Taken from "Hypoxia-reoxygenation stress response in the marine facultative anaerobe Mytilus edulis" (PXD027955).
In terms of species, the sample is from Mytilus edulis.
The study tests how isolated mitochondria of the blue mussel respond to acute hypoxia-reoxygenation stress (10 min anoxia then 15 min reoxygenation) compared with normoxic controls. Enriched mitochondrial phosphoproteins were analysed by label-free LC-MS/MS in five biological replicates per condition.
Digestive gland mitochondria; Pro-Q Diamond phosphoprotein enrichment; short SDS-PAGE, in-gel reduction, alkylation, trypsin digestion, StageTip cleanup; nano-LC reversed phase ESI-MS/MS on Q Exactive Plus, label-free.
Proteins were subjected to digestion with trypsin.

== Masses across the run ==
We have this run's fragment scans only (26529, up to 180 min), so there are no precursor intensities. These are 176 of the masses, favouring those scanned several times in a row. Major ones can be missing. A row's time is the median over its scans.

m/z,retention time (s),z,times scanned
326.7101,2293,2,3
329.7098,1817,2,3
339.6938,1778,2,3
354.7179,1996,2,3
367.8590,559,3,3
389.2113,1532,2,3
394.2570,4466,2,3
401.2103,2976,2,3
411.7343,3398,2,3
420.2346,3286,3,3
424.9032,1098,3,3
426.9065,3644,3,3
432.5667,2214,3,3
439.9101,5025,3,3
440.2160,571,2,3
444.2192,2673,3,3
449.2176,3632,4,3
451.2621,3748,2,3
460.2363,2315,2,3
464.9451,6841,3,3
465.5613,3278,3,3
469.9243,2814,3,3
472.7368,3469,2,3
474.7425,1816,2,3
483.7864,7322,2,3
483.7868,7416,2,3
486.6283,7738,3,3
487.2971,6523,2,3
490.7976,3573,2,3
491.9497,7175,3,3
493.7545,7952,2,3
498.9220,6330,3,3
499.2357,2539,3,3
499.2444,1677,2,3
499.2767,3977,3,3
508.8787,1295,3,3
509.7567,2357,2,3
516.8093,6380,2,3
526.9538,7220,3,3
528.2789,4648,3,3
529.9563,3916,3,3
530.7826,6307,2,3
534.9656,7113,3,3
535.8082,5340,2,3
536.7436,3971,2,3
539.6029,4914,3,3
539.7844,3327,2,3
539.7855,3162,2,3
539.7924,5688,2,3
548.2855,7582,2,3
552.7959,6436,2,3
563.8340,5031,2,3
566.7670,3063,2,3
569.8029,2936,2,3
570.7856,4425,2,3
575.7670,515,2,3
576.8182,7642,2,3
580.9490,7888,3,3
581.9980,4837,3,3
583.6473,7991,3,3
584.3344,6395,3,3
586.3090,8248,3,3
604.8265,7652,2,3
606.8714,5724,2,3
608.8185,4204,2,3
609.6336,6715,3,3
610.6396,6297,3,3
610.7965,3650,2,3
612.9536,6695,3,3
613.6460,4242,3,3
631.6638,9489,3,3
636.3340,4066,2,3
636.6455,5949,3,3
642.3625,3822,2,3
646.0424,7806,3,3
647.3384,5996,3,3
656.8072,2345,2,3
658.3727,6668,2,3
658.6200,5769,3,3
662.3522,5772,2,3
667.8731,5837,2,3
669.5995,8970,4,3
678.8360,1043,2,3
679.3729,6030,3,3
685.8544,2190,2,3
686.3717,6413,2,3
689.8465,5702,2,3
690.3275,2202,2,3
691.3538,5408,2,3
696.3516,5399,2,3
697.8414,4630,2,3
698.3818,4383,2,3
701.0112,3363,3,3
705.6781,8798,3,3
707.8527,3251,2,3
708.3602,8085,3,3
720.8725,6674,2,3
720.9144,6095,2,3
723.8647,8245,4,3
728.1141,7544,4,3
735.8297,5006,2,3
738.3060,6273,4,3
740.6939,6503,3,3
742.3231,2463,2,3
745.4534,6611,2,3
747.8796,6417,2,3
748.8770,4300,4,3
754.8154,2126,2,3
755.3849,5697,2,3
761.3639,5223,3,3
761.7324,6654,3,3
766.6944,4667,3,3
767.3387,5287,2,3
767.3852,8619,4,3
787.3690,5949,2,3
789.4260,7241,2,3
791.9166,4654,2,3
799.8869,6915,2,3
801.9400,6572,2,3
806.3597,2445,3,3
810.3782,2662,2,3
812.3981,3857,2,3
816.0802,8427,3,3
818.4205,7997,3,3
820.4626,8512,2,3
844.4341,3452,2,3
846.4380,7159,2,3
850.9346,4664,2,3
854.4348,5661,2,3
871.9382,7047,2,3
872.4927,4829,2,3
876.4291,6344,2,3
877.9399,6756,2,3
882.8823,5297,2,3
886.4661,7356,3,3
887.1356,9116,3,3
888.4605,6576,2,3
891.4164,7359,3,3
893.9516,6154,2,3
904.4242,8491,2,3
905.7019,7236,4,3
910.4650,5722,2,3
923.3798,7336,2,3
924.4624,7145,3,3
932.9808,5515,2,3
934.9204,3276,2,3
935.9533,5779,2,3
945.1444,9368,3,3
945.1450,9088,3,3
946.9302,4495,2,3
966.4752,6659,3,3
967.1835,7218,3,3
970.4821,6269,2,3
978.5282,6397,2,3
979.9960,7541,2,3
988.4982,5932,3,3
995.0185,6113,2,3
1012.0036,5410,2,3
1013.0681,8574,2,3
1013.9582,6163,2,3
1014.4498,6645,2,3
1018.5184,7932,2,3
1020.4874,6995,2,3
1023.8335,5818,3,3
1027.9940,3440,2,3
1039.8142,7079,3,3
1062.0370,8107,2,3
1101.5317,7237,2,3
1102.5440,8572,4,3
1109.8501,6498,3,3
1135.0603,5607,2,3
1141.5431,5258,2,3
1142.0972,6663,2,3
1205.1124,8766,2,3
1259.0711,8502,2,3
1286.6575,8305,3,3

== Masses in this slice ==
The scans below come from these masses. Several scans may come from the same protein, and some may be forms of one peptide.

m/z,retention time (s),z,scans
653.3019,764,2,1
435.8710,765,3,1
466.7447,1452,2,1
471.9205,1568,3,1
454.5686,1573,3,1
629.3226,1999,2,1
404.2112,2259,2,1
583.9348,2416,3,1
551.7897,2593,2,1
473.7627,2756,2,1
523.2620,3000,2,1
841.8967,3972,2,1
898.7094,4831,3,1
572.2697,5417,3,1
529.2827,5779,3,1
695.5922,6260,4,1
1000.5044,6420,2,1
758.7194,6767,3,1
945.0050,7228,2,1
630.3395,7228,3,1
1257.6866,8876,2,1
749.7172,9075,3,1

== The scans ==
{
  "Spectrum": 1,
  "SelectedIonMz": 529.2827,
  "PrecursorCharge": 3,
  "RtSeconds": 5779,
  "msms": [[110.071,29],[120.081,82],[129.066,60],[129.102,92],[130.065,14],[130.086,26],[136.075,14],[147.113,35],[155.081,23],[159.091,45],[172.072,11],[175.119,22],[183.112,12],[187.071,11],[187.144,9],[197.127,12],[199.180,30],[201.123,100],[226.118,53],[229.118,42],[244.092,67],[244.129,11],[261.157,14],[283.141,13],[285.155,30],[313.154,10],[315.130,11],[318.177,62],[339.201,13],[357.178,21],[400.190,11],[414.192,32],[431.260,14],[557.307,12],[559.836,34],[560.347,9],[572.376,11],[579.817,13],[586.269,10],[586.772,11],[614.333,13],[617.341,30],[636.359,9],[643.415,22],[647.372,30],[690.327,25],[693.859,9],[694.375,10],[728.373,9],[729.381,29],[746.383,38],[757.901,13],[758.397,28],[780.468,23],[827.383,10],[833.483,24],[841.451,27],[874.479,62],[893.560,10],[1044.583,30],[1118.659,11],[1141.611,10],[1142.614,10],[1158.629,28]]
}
Proposed sequence: AGADINGIKEWLGNK 99%
Assigned peaks:
b2	129.066
y1-H2O	129.102
y1-NH3	130.086
y1	147.113
W immonium	159.091
internal GAD	244.092
y2-NH3	244.129
y2	261.157
internal ING	285.155
b4	315.130
y3	318.177
internal GADI	357.178
y4	431.260
internal IKEW	557.307
y10^2	579.817
y5	617.341
y11^2	636.359
y6-H2O	728.373
y6	746.383
y14^2	757.901
y7	874.479
y9	1044.583
y10	1158.629

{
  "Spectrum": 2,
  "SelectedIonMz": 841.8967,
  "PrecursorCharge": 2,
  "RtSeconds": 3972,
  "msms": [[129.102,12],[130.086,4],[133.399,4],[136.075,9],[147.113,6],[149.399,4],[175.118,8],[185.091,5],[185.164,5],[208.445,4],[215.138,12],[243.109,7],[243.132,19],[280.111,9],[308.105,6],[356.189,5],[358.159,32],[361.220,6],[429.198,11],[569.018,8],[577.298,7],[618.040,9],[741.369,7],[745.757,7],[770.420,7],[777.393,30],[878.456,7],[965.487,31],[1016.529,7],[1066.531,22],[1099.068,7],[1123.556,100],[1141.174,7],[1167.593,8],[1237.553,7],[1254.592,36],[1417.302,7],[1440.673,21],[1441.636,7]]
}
Proposed sequence: LEDAMGTSTTVSEVSR 99%
Assigned peaks:
y1	175.118
a2	215.138
b2	243.132
b3	358.159
y3	361.220
b4	429.198
y5	577.298
y8	878.456
y9	965.487
y10	1066.531
y11	1123.556
y12-NH3	1237.553
y12	1254.592
y14	1440.673

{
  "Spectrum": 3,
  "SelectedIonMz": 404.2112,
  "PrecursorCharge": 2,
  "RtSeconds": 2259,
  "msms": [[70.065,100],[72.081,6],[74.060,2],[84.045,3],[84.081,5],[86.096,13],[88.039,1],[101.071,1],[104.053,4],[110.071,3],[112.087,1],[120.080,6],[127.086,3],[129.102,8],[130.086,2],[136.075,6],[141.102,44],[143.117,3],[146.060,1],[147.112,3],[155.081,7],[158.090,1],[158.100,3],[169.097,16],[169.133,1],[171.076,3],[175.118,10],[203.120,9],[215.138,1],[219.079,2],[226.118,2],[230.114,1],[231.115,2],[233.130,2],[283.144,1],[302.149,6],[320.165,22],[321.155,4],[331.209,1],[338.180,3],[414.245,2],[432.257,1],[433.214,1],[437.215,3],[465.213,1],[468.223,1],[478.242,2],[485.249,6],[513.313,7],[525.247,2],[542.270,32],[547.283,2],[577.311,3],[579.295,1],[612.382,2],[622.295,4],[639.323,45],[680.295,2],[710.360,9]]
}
Proposed sequence: PAPGFYR 90%
Assigned peaks:
P immonium	70.065
R-NH3 immonium	112.087
F immonium	120.080
internal PG-CO	127.086
Y immonium	136.075
a2	141.102
internal PG	155.081
y1-NH3	158.090
b2	169.097
y1	175.118
internal APG	226.118
internal PGF	302.149
y5^2	320.165
y2-NH3	321.155
y2	338.180
internal PGFY	465.213
y3-NH3	468.223
y3	485.249
y4-NH3	525.247
y4	542.270
y5-NH3	622.295
y5	639.323
y6	710.360

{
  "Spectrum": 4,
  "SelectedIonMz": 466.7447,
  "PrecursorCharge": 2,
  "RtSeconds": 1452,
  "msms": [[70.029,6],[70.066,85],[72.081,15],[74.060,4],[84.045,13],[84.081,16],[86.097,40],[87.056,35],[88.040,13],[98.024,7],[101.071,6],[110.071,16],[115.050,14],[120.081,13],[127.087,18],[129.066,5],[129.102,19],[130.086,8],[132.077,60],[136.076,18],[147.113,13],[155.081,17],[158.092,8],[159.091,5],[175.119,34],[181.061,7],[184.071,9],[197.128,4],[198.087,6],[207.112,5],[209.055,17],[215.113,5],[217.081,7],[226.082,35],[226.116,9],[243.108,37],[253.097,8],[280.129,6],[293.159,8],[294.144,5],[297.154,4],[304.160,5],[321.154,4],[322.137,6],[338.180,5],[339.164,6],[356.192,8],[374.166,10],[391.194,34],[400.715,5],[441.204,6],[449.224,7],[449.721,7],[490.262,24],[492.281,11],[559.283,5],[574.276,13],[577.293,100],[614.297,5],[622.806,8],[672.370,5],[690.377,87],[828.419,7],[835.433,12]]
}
Proposed sequence: NQLSVSER 99%
Assigned peaks:
V immonium	72.081
E-H2O immonium	84.045
L/I immonium	86.097
a1	87.056
Q immonium	101.071
y1-NH3	158.092
y1	175.119
a2	215.113
internal SE	217.081
b2-NH3	226.082
b2	243.108
y2	304.160
b3-H2O	338.180
b3-NH3	339.164
b3	356.192
y3-NH3	374.166
y3	391.194
y7-H2O^2	400.715
y4	490.262
y5-H2O	559.283
y5	577.293
y6-H2O	672.370
y6	690.377

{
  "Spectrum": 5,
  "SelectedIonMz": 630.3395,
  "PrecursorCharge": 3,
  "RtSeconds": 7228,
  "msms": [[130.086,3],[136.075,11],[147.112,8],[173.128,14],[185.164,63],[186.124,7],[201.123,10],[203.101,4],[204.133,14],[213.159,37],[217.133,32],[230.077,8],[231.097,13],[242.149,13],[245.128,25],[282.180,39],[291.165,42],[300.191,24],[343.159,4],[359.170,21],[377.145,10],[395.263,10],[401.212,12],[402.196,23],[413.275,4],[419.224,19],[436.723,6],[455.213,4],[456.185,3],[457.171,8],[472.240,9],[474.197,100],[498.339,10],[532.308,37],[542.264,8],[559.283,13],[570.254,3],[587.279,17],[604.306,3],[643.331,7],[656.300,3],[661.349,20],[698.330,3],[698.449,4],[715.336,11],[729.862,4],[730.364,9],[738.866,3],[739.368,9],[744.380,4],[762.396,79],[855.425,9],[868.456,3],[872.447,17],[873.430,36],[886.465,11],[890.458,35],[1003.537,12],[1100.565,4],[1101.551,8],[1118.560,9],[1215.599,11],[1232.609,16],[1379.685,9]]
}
Proposed sequence: IVSLPFNDLQTELQSGK 99%
Assigned peaks:
y1-NH3	130.086
y1	147.112
internal SL-CO	173.128
a2	185.164
y2-H2O	186.124
internal SL	201.123
internal TE-CO	203.101
y2	204.133
b2	213.159
internal PF-CO	217.133
internal ND	230.077
internal TE	231.097
internal LQ	242.149
internal PF	245.128
b3-H2O	282.180
y3	291.165
b3	300.191
internal NDL	343.159
internal PFN	359.170
internal FND	377.145
b4-H2O	395.263
y4-H2O	401.212
y4-NH3	402.196
b4	413.275
y4	419.224
y8-H2O^2	436.723
internal LQTE	472.240
internal PFND	474.197
y5	532.308
internal PFNDL	587.279
y6	661.349
internal PFNDLQ	715.336
y13-H2O^2	729.862
y13^2	738.866
y7-H2O	744.380
y7	762.396
b8-H2O	868.456
y8-H2O	872.447
y8-NH3	873.430
b8	886.465
y8	890.458
y9	1003.537
y10-H2O	1100.565
y10	1118.560
y11	1232.609
y12	1379.685

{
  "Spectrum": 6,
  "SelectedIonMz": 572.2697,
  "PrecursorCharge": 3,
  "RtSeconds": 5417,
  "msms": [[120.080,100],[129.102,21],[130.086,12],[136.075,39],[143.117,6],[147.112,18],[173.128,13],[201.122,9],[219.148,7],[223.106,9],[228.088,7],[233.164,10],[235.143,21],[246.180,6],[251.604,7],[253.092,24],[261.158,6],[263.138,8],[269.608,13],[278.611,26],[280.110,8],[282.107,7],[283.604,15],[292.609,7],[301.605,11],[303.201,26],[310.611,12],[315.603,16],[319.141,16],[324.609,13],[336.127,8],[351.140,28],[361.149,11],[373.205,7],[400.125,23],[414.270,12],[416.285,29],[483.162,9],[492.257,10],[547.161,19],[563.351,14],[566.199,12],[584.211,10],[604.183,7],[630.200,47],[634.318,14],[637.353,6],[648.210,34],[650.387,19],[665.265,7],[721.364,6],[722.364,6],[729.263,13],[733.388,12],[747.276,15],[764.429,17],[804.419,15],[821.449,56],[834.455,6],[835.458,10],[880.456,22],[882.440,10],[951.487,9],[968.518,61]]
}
Proposed sequence: DHM[+15.9949]M[+15.9949]TVFGNSFLGVK 99%
Assigned peaks:
F immonium	120.080
y1-H2O	129.102
y1-NH3	130.086
y1	147.112
internal TV-CO	173.128
internal TV	201.122
internal FL-CO	233.164
y2	246.180
b2	253.092
internal FL	261.158
y3	303.201
b5-H2O^2	315.603
internal FGN	319.141
b5^2	324.609
b3-CH4SO	336.127
b3	400.125
y4	416.285
b4-CH4SO	483.162
b4	547.161
y5	563.351
b5-CH4SO	584.211
b5-H2O	630.200
b5	648.210
y6	650.387
b6-H2O	729.263
b6	747.276
y7	764.429
y8-NH3	804.419
y8	821.449
y9-NH3	951.487
y9	968.518

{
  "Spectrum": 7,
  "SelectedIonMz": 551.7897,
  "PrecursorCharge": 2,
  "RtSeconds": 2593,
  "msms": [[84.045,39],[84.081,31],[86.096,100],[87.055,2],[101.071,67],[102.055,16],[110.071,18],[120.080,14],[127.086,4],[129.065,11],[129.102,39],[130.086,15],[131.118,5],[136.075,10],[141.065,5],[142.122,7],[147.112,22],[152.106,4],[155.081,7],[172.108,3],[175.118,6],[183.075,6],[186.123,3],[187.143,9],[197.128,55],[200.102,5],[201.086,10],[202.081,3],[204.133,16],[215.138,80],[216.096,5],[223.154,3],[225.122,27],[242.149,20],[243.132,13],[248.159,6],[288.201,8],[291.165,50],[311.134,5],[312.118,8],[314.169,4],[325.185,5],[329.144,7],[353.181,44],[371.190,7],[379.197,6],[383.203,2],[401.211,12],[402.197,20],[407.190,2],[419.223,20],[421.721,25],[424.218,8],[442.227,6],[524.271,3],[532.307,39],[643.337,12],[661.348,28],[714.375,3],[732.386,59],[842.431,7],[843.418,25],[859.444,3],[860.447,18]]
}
Proposed sequence: ELQAELQSGK 99%
Assigned peaks:
E-H2O immonium	84.045
K-NH3 immonium	84.081
L/I immonium	86.096
Q immonium	101.071
a1	102.055
y1-H2O	129.102
y1-NH3	130.086
y1	147.112
internal QA-CO	172.108
internal AE-H2O	183.075
y2-H2O	186.123
internal QA	200.102
internal AE	201.086
y2	204.133
a2	215.138
internal QS	216.096
b2-H2O	225.122
internal LQ	242.149
b2	243.132
y3	291.165
internal QAE-H2O	311.134
internal AEL	314.169
internal QAE	329.144
b3-H2O	353.181
b3	371.190
y4-H2O	401.211
y4-NH3	402.197
y4	419.223
y8-H2O^2	421.721
b4-H2O	424.218
b4	442.227
y5	532.307
y6-H2O	643.337
y6	661.348
y7-H2O	714.375
y7	732.386
y8-H2O	842.431
y8-NH3	843.418
y8	860.447

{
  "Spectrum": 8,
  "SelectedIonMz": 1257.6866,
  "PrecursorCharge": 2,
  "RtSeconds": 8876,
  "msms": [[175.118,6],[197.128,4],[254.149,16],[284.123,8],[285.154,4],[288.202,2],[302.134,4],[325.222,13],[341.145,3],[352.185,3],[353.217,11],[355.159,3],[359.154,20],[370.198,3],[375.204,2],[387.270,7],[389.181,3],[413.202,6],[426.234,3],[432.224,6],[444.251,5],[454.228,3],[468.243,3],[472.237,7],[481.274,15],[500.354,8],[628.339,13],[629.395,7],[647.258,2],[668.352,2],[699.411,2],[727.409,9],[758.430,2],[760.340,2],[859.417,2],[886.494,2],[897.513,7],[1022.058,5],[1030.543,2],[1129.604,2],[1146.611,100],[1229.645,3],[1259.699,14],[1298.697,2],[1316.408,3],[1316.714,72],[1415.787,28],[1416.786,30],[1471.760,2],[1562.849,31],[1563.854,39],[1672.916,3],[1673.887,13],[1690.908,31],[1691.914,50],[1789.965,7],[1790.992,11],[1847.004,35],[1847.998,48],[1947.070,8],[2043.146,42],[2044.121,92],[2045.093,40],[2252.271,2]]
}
Proposed sequence: DSVGLPVGVQFVGLPYQEELVLR 99%
Assigned peaks:
y1	175.118
internal PV	197.128
internal PVG	254.149
b3-H2O	284.123
internal GVQ	285.154
y2	288.202
b3	302.134
b4-H2O	341.145
internal PVGV	353.217
b4	359.154
internal VQF	375.204
y3	387.270
internal PYQ	389.181
internal GVQF	432.224
b5-H2O	454.228
b5	472.237
internal PVGVQ	481.274
y4	500.354
internal PVGVQF	628.339
y5	629.395
b7	668.352
y6	758.430
y7	886.494
y18^2	1022.058
y9	1146.611
y10	1259.699
y11-H2O	1298.697
y11	1316.714
y12	1415.787
y12 isotope	1416.786
y13	1562.849
y13 isotope	1563.854
y14-H2O	1672.916
y14-NH3	1673.887
y14	1690.908
y14 isotope	1691.914
y15	1789.965
y16	1847.004
y16 isotope	1847.998

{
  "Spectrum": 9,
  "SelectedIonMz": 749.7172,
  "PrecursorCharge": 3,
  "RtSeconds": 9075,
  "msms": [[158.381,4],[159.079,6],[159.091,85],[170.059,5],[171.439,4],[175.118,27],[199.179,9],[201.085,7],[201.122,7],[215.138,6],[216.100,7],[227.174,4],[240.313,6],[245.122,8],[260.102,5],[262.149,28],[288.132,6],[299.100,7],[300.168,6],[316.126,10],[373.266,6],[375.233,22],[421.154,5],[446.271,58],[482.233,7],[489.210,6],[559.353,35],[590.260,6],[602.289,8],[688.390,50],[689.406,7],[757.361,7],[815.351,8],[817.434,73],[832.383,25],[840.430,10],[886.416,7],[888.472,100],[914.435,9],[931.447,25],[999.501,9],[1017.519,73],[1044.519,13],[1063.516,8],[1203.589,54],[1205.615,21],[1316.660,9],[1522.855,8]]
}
Proposed sequence: LTNC[+57.0215]ITEVIWEAEEIALSR 99%
Assigned peaks:
W immonium	159.091
y1	175.118
internal EA	201.085
internal LS	201.122
b2	215.138
y2-NH3	245.122
y2	262.149
internal WE-CO	288.132
internal IW	300.168
internal WE	316.126
y3	375.233
y4	446.271
b4	489.210
y5	559.353
b5	602.289
y6	688.390
b7-NH3	815.351
y7	817.434
b7	832.383
y8	888.472
b8-NH3	914.435
b8	931.447
y9-H2O	999.501
y9	1017.519
b9	1044.519
y10	1203.589
y11	1316.660

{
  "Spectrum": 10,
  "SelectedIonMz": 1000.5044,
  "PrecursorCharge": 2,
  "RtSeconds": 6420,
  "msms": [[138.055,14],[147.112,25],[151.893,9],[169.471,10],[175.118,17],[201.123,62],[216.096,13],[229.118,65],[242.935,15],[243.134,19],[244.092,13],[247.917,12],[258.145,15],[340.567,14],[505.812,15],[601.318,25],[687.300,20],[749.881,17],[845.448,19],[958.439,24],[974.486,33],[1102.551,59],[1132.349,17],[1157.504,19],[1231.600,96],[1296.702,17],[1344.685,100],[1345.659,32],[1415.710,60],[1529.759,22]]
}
Proposed sequence: VELENALEQEQESLVNR 99%
Assigned peaks:
y1	175.118
a2	201.123
internal EN-CO	216.096
b2	229.118
internal EL	243.134
internal EN	244.092
y7	845.448
y8	974.486
y9	1102.551
y10	1231.600
y11	1344.685
y12	1415.710
y13	1529.759

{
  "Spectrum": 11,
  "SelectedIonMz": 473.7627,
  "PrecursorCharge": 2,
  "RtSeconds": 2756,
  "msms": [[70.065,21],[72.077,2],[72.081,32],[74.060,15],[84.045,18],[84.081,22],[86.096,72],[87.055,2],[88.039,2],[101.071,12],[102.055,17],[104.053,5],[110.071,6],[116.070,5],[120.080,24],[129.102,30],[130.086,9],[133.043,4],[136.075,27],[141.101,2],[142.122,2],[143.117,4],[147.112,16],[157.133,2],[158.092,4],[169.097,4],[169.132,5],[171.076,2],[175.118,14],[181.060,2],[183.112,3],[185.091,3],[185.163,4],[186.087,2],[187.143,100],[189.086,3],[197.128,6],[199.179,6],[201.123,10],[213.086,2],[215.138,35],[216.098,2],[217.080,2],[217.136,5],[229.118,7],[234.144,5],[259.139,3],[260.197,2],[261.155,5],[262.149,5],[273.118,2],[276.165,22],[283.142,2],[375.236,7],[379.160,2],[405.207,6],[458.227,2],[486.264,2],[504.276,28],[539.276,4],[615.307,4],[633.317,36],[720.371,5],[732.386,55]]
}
Proposed sequence: TLVEVETR 99%
Assigned peaks:
V immonium	72.081
a1	74.060
E-H2O immonium	84.045
L/I immonium	86.096
E immonium	102.055
y1-NH3	158.092
y1	175.118
a2	187.143
b2-H2O	197.128
internal VE-CO	201.123
b2	215.138
internal VE	229.118
y2-NH3	259.139
y2	276.165
y3	405.207
y4-H2O	486.264
y4	504.276
y5-H2O	615.307
y5	633.317
y6	732.386

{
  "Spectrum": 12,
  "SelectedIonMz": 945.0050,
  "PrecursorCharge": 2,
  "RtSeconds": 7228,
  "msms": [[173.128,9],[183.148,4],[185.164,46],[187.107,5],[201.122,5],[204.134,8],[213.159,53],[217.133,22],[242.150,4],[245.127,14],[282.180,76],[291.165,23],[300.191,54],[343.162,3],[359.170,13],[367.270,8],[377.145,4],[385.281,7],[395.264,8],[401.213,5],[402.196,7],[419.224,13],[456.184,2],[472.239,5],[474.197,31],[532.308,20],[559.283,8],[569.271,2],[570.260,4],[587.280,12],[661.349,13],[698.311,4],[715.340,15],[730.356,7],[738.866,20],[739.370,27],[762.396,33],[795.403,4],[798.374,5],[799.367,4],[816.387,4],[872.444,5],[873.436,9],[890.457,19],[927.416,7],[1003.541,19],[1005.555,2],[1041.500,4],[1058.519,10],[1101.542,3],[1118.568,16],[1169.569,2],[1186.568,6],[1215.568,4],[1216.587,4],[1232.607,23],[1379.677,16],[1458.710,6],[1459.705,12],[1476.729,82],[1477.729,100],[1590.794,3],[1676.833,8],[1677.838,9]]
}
Same neutral mass as scan 5, at another charge and at about the same time. Shared peaks include that scan's y6, y7, y8, y9, y10, y11, y12 and y13^2.
Proposed sequence: IVSLPFNDLQTELQSGK 99%
Assigned peaks:
internal SL-CO	173.128
a2	185.164
y2-NH3	187.107
internal SL	201.122
y2	204.134
b2	213.159
internal PF-CO	217.133
internal LQ	242.150
internal PF	245.127
b3-H2O	282.180
y3	291.165
b3	300.191
internal NDL	343.162
internal PFN	359.170
internal FND	377.145
b4-H2O	395.264
y4-H2O	401.213
y4-NH3	402.196
y4	419.224
internal LQTE	472.239
internal PFND	474.197
y5	532.308
internal PFNDL	587.280
y6	661.349
internal PFNDLQ	715.340
y13-NH3^2	730.356
y13^2	738.866
y13^2 isotope	739.370
y7	762.396
y14^2	795.403
y8-H2O	872.444
y8-NH3	873.436
y8	890.457
y9	1003.541
y10-NH3	1101.542
y10	1118.568
y11	1232.607
y12	1379.677
y13-H2O	1458.710
y13-NH3	1459.705
y13	1476.729
y13 isotope	1477.729
y15	1676.833
y15 isotope	1677.838

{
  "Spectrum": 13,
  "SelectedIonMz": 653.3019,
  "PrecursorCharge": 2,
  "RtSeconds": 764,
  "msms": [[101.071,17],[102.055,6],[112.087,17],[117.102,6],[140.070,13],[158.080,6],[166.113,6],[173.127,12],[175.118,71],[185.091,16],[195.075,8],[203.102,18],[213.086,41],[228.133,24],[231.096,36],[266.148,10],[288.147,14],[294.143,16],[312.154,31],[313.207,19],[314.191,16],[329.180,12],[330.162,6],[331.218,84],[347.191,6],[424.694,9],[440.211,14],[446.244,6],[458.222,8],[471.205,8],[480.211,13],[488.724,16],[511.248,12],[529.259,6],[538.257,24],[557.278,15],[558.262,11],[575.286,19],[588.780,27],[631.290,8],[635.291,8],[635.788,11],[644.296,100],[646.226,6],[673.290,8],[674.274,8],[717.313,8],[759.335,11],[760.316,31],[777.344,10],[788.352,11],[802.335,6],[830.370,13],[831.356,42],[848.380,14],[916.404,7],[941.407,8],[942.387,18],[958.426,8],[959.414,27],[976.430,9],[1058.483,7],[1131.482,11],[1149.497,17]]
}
Proposed sequence: ETVQASDEDRR 99%
Assigned peaks:
Q immonium	101.071
a1	102.055
R-NH3 immonium	112.087
y1	175.118
a2	203.102
b2-H2O	213.086
internal VQ	228.133
b2	231.096
b3-H2O	312.154
y2-H2O	313.207
y2-NH3	314.191
internal TVQ	329.180
b3	330.162
y2	331.218
y7^2	424.694
b4-H2O	440.211
y3	446.244
b4	458.222
y8-NH3^2	480.211
y8^2	488.724
b5-H2O	511.248
b5	529.259
y9^2	538.257
y4-H2O	557.278
y4-NH3	558.262
y4	575.286
y10^2	588.780
parent-H2O^2	644.296
y5-NH3	673.290
y6-H2O	759.335
y6-NH3	760.316
y6	777.344
y7-H2O	830.370
y7-NH3	831.356
y7	848.380
y8-H2O	958.426
y8-NH3	959.414
y8	976.430
y9-NH3	1058.483
b10	1131.482

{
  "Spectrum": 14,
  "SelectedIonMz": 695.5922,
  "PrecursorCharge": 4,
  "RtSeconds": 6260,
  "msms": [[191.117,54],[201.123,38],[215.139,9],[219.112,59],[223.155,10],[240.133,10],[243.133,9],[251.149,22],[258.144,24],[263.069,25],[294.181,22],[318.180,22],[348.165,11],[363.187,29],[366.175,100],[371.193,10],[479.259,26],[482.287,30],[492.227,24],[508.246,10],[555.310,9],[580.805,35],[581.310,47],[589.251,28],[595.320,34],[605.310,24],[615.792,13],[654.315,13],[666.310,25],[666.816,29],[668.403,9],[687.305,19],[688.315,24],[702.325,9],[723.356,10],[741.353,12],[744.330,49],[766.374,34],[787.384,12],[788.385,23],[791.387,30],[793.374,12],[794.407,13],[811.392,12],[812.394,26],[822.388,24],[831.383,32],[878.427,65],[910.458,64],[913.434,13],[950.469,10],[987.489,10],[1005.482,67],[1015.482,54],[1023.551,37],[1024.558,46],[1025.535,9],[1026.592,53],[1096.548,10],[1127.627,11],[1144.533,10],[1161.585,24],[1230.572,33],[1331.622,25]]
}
Proposed sequence: FAVVKEDTDLESLTSQHSWLESEK at M+1 99%
Assigned peaks:
a2	191.117
b2	219.112
y2-H2O	258.144
b3	318.180
y3	363.187
y4	492.227
y8^2	508.246
y5	605.310
y10^2	615.792
y11^2	666.310
y11^2 isotope	666.816
y18^3	702.325
y13^2	766.374
y6	791.387
y14-NH3^2	822.388
y7	878.427
b9-H2O	987.489
b9	1005.482
y8	1015.482
y10	1230.572
y11	1331.622

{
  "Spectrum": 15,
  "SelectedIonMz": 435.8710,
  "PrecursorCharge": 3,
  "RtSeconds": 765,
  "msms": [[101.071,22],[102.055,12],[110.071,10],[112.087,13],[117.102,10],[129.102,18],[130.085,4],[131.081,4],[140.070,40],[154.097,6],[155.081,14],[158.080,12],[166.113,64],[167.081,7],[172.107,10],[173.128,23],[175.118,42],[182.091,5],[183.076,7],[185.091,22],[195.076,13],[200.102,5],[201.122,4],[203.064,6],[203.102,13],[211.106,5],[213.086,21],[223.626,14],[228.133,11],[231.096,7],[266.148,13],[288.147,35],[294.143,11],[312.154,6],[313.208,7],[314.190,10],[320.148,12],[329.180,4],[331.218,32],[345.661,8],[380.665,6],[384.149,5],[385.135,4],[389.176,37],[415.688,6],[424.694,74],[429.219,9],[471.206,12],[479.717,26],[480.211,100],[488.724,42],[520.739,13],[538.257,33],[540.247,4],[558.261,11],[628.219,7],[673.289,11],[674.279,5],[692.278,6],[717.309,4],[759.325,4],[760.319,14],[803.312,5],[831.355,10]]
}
Same neutral mass as scan 13, in a different charge state and at about the same time. Shared peaks include that scan's b2, y1, y2, y7^2, y8^2 and y9^2.
Proposed sequence: ETVQASDEDRR 99%
Assigned peaks:
Q immonium	101.071
a1	102.055
R-NH3 immonium	112.087
y2^2	166.113
internal QA-CO	172.107
internal TV-CO	173.128
y1	175.118
internal QA	200.102
internal TV	201.122
internal SD	203.064
a2	203.102
b2-H2O	213.086
y3^2	223.626
internal VQ	228.133
b2	231.096
y4^2	288.147
b3-H2O	312.154
y2-H2O	313.208
y2-NH3	314.190
internal TVQ	329.180
y2	331.218
y5^2	345.661
y6-NH3^2	380.665
y6^2	389.176
y7-H2O^2	415.688
y7^2	424.694
y3-NH3	429.219
y8-H2O^2	479.717
y8-NH3^2	480.211
y8^2	488.724
y9^2	538.257
y4-NH3	558.261
y5-NH3	673.289
y6-NH3	760.319
y7-NH3	831.355

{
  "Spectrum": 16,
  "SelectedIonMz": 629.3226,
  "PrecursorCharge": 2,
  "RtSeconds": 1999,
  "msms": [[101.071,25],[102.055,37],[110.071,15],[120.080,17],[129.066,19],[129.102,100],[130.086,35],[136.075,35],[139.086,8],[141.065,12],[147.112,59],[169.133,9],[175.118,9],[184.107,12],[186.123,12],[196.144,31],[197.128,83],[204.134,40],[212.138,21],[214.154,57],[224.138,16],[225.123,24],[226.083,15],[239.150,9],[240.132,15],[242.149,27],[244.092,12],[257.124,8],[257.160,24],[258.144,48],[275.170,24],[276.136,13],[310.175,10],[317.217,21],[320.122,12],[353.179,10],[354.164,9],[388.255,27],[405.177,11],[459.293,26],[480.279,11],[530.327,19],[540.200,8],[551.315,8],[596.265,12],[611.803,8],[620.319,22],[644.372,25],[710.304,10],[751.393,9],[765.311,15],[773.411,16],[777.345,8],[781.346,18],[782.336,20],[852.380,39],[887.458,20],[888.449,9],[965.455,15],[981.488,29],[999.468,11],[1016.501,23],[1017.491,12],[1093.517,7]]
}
Proposed sequence: QLENENAALQK 99%
Assigned peaks:
a1	101.071
E immonium	102.055
y1-H2O	129.102
y1-NH3	130.086
y1	147.112
a2	214.154
b2-H2O	224.138
b2-NH3	225.123
internal EN-H2O	226.083
b2	242.149
internal EN	244.092
internal NAA	257.124
y2-H2O	257.160
y2-NH3	258.144
y2	275.170
b3-H2O	353.179
b3-NH3	354.164
y3	388.255
y4	459.293
y5	530.327
b5-H2O	596.265
parent-H2O^2	620.319
y6	644.372
b6-H2O	710.304
y7	773.411
b7-H2O	781.346
b7-NH3	782.336
b8-H2O	852.380
y8	887.458
b9-H2O	965.455
y9-NH3	999.468
y9	1016.501
b10-H2O	1093.517

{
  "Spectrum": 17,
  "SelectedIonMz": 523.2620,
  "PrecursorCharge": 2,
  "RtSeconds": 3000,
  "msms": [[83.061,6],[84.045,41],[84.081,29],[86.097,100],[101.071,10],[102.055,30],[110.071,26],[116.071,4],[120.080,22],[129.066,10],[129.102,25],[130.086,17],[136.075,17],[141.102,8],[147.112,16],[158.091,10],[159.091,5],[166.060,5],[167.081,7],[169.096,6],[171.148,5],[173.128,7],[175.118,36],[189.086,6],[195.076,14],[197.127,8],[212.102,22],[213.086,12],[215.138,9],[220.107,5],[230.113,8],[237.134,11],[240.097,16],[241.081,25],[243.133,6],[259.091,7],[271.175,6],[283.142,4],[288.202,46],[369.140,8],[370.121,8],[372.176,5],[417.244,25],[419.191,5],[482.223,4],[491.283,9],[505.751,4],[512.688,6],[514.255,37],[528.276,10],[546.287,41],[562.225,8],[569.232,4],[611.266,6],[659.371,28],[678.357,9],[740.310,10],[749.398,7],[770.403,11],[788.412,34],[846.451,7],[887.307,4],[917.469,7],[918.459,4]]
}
Proposed sequence: QEELEEIR 99%
Assigned peaks:
E-H2O immonium	84.045
L/I immonium	86.097
a1	101.071
E immonium	102.055
y1-NH3	158.091
y1	175.118
internal EL-CO	215.138
a2	230.113
b2-H2O	240.097
b2-NH3	241.081
internal EL	243.133
internal EE	259.091
y2-NH3	271.175
y2	288.202
b3-H2O	369.140
b3-NH3	370.121
internal EEL	372.176
y3	417.244
b4-H2O	482.223
parent-H2O^2	514.255
y4-H2O	528.276
y4	546.287
b5-H2O	611.266
y5	659.371
b6-H2O	740.310
y6-H2O	770.403
y6	788.412

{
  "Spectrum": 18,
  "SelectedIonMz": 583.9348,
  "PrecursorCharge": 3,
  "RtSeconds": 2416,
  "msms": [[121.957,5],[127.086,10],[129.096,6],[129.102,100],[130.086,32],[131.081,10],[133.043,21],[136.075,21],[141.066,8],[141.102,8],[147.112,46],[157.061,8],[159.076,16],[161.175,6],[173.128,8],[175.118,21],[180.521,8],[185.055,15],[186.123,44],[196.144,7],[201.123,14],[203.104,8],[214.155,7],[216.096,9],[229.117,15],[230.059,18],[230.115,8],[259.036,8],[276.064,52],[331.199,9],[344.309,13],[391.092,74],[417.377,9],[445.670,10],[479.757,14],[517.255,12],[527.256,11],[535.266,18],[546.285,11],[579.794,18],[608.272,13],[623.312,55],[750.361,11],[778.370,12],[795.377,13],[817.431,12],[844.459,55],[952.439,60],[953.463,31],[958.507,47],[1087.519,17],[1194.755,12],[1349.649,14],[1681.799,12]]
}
Proposed sequence: C[+57.0215]DDLSAENGQLRNEK at M+1 99%
Assigned peaks:
y1-H2O	129.102
y1-NH3	130.086
a1	133.043
y1	147.112
b2	276.064
b3	391.092
y8^2	479.757
y9-H2O^2	535.266
y10^2	579.794
y11^2	623.312
y7	844.459
y8	958.507

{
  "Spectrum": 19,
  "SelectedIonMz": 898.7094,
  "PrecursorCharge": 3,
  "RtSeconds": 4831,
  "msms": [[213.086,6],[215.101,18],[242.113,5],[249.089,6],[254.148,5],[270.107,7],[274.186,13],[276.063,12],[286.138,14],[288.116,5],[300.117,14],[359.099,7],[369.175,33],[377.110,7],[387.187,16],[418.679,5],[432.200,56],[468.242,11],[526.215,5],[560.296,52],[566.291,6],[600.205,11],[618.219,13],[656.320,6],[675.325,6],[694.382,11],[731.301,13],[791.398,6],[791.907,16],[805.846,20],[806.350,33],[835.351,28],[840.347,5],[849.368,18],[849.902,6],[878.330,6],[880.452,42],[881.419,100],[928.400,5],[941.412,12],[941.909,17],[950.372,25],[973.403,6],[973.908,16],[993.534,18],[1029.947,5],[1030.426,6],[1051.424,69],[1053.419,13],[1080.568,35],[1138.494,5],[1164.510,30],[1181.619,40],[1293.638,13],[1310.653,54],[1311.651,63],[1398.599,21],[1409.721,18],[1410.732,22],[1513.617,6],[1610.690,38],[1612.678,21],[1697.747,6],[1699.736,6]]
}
Proposed sequence: TGTC[+57.0215]DTIM[+15.9949]TSPDSFITDC[+57.0215]DKPC[+57.0215]R 99%
Assigned peaks:
b3-H2O	242.113
internal SPD	300.117
internal TC[+57.0215]D-H2O	359.099
internal TC[+57.0215]D	377.110
y3	432.200
y8^2	526.215
y4	560.296
b6-H2O	618.219
y5	675.325
b7-H2O	731.301
y13^2	805.846
y13^2 isotope	806.350
y6	835.351
y14-H2O^2	840.347
y14^2	849.368
b8-H2O	878.330
y7	950.372
y16^2	973.403
y17^2	1029.947
y8	1051.424
y9	1164.510
y11	1398.599
y12	1513.617
y13	1610.690
Likely also present: VDATVETSLGEKYEVR (2+), giving b2 215.101, y2 274.186, b3 286.138, b4 387.187, y4 566.291, y5 694.382, y7 880.452, y8 993.534, y9 1080.568, y11 1310.653, y12 1409.721

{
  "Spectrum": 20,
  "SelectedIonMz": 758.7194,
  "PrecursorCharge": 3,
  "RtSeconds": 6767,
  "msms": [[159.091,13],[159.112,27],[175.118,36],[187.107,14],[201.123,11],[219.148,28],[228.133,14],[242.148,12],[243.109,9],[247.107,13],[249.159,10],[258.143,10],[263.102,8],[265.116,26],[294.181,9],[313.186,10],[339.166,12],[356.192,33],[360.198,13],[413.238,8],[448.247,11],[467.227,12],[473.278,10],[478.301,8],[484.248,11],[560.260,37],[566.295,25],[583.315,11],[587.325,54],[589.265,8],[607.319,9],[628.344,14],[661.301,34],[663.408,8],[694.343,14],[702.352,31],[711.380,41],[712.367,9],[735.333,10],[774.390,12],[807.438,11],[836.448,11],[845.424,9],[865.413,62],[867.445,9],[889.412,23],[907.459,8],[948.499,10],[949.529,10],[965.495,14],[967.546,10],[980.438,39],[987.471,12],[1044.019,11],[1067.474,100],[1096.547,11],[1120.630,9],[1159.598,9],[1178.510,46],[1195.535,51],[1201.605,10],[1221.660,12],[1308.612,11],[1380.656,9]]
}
Proposed sequence: QNLQVQLAAIQSDYDNLNAR 99%
Assigned peaks:
y1	175.118
internal NL	228.133
internal LQ	242.148
b2	243.109
internal QLA	313.186
b3-NH3	339.166
b3	356.192
y3	360.198
b4-NH3	467.227
y4	473.278
b4	484.248
b5-NH3	566.295
b5	583.315
y5	587.325
y10-H2O^2	589.265
b6-NH3	694.343
y6	702.352
b6	711.380
b7-NH3	807.438
y7	865.413
y8	980.438
y9	1067.474
y10-NH3	1178.510
y10	1195.535
y11	1308.612

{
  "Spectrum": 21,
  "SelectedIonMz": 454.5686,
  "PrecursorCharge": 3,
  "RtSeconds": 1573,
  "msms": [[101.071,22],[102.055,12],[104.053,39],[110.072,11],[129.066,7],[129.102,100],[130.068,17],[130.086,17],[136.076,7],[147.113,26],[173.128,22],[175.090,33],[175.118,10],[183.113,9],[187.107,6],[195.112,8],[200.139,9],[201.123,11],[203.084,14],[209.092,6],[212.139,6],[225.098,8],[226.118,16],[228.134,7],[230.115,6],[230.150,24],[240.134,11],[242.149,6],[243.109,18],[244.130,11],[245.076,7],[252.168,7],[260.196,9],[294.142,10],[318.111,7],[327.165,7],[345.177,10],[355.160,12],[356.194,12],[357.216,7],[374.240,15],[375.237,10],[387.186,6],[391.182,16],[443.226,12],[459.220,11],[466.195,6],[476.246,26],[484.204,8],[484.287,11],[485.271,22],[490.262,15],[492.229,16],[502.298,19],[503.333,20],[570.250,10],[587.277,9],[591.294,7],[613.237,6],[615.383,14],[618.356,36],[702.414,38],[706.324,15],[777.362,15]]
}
Proposed sequence: EKDEEIDSIRK 90%
Assigned peaks:
a1	102.055
y1-H2O	129.102
y1-NH3	130.086
y1	147.113
y3-NH3^2	200.139
a2	230.150
b2-H2O	240.134
y4^2	252.168
a3	345.177
b3-H2O	355.160
y6-H2O^2	357.216
b4-H2O	484.204
y4	503.333
b5-H2O	613.237
y5	618.356
Likely also present: DKTNQASIQNIK (3+), giving b2 244.130, y2 260.196, y3 374.240, b4 459.220, y4 502.298, b5 587.277, y5 615.383, y6 702.414

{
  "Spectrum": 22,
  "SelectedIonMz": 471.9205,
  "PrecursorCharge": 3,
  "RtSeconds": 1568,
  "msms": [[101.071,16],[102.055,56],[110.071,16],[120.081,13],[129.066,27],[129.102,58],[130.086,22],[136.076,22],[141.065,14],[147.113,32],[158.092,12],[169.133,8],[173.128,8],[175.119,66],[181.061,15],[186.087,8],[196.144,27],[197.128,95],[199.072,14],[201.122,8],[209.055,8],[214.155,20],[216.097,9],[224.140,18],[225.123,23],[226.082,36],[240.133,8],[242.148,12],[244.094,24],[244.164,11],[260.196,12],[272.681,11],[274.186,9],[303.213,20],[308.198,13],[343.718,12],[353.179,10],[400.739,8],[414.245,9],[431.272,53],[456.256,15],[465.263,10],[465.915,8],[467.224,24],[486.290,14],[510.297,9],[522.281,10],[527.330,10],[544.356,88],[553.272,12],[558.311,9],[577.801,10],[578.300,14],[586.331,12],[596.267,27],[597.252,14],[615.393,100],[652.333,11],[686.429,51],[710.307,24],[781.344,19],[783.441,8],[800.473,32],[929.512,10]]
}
Relative to scan 16, the neutral mass is about 156.11 Da heavier. Shared peaks include scan 16's b2. Moved by the same mass: scan 16's y1 to 303.213 (y2 here), y2 to 431.272 (y3 here), y3 to 544.356 (y4 here), y4 to 615.393 (y5 here), y5 to 686.429 (y6 here).
Proposed sequence: QLENENAALQKR 99%
Assigned peaks:
a1	101.071
E immonium	102.055
y1-NH3	158.092
y1	175.119
internal NA	186.087
a2	214.155
internal EN-CO	216.097
b2-H2O	224.140
b2-NH3	225.123
internal EN-H2O	226.082
b2	242.148
internal EN	244.094
y4^2	272.681
y2	303.213
y5^2	308.198
y6^2	343.718
b3-H2O	353.179
y7^2	400.739
y3-NH3	414.245
y3	431.272
y8-H2O^2	456.256
y8^2	465.263
parent-H2O^3	465.915
b4-H2O	467.224
y9^2	522.281
y4-NH3	527.330
y4	544.356
y10-H2O^2	577.801
y10-H2O^2 isotope	578.300
b5-H2O	596.267
b5-NH3	597.252
y5	615.393
y6	686.429
b6-H2O	710.307
b7-H2O	781.344
y7-NH3	783.441
y7	800.473
y8	929.512

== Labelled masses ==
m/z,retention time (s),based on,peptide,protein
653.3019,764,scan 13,ETVQASDEDRR,Paramyosin (A0A8S3RM96)
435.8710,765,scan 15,ETVQASDEDRR,Paramyosin (A0A8S3RM96)
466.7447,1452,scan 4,NQLSVSER,Paramyosin (A0A8S3RM96)
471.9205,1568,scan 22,QLENENAALQKR,Paramyosin (A0A8S3RM96)
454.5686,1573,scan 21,EKDEEIDSIRK,Paramyosin (A0A8S3RM96)
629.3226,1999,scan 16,QLENENAALQK,Paramyosin (A0A8S3RM96)
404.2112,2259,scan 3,PAPGFYR,-
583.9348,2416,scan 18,C[+57.0215]DDLSAENGQLRNEK at M+1,Paramyosin (A0A8S3RM96)
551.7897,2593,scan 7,ELQAELQSGK,fatty acid amide hydrolase (A0A8S3TKX3)
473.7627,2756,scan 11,TLVEVETR,Paramyosin (A0A8S3RM96)
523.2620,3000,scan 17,QEELEEIR,Paramyosin (A0A8S3RM96)
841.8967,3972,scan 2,LEDAMGTSTTVSEVSR,Paramyosin (A0A8S3RM96)
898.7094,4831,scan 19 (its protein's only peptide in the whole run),TGTC[+57.0215]DTIM[+15.9949]TSPDSFITDC[+57.0215]DKPC[+57.0215]R,CTBS (A0A8S3UMP0) (rests on one peptide)
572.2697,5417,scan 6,DHM[+15.9949]M[+15.9949]TVFGNSFLGVK,fatty acid amide hydrolase (A0A8S3TKX3)
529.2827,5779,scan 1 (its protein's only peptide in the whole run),AGADINGIKEWLGNK,ACLY (A0A8S3UVI8) (rests on one peptide)
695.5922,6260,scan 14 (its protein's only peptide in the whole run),FAVVKEDTDLESLTSQHSWLESEK at M+1,ACLY (A0A8S3UVI8) (rests on one peptide)
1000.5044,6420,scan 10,VELENALEQEQESLVNR,CCDC6 (A0A8S3UD39)
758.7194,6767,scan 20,QNLQVQLAAIQSDYDNLNAR,Paramyosin (A0A8S3RM96)
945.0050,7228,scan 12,IVSLPFNDLQTELQSGK,fatty acid amide hydrolase (A0A8S3TKX3)
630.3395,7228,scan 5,IVSLPFNDLQTELQSGK,fatty acid amide hydrolase (A0A8S3TKX3)
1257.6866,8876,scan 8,DSVGLPVGVQFVGLPYQEELVLR,a variant or close relative of fatty acid amide hydrolase (A0A8S3TKX3)
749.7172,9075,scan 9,LTNC[+57.0215]ITEVIWEAEEIALSR,fatty acid amide hydrolase (A0A8S3TKX3)

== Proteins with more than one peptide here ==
- Scans 1 and 14: 2 peptides of ACLY (MEDL_58191, A0A8S3UVI8). These scans cover residues 27-50 and 70-84 of its 175 residues.
- Scans 2, 4, 11, 13, 15, 16, 17, 18, 20, 21 and 22: 10 peptides of Paramyosin (MEDL_24660, A0A8S3RM96). These scans cover residues 76-91, 253-272, 309-316, 374-400, 504-514, 526-533, 596-603 and 776-786 of its 869 residues.
- Scans 5, 6, 7, 8, 9 and 12: 5 peptides of fatty acid amide hydrolase (MEDL_43801, A0A8S3TKX3) or of its close relatives.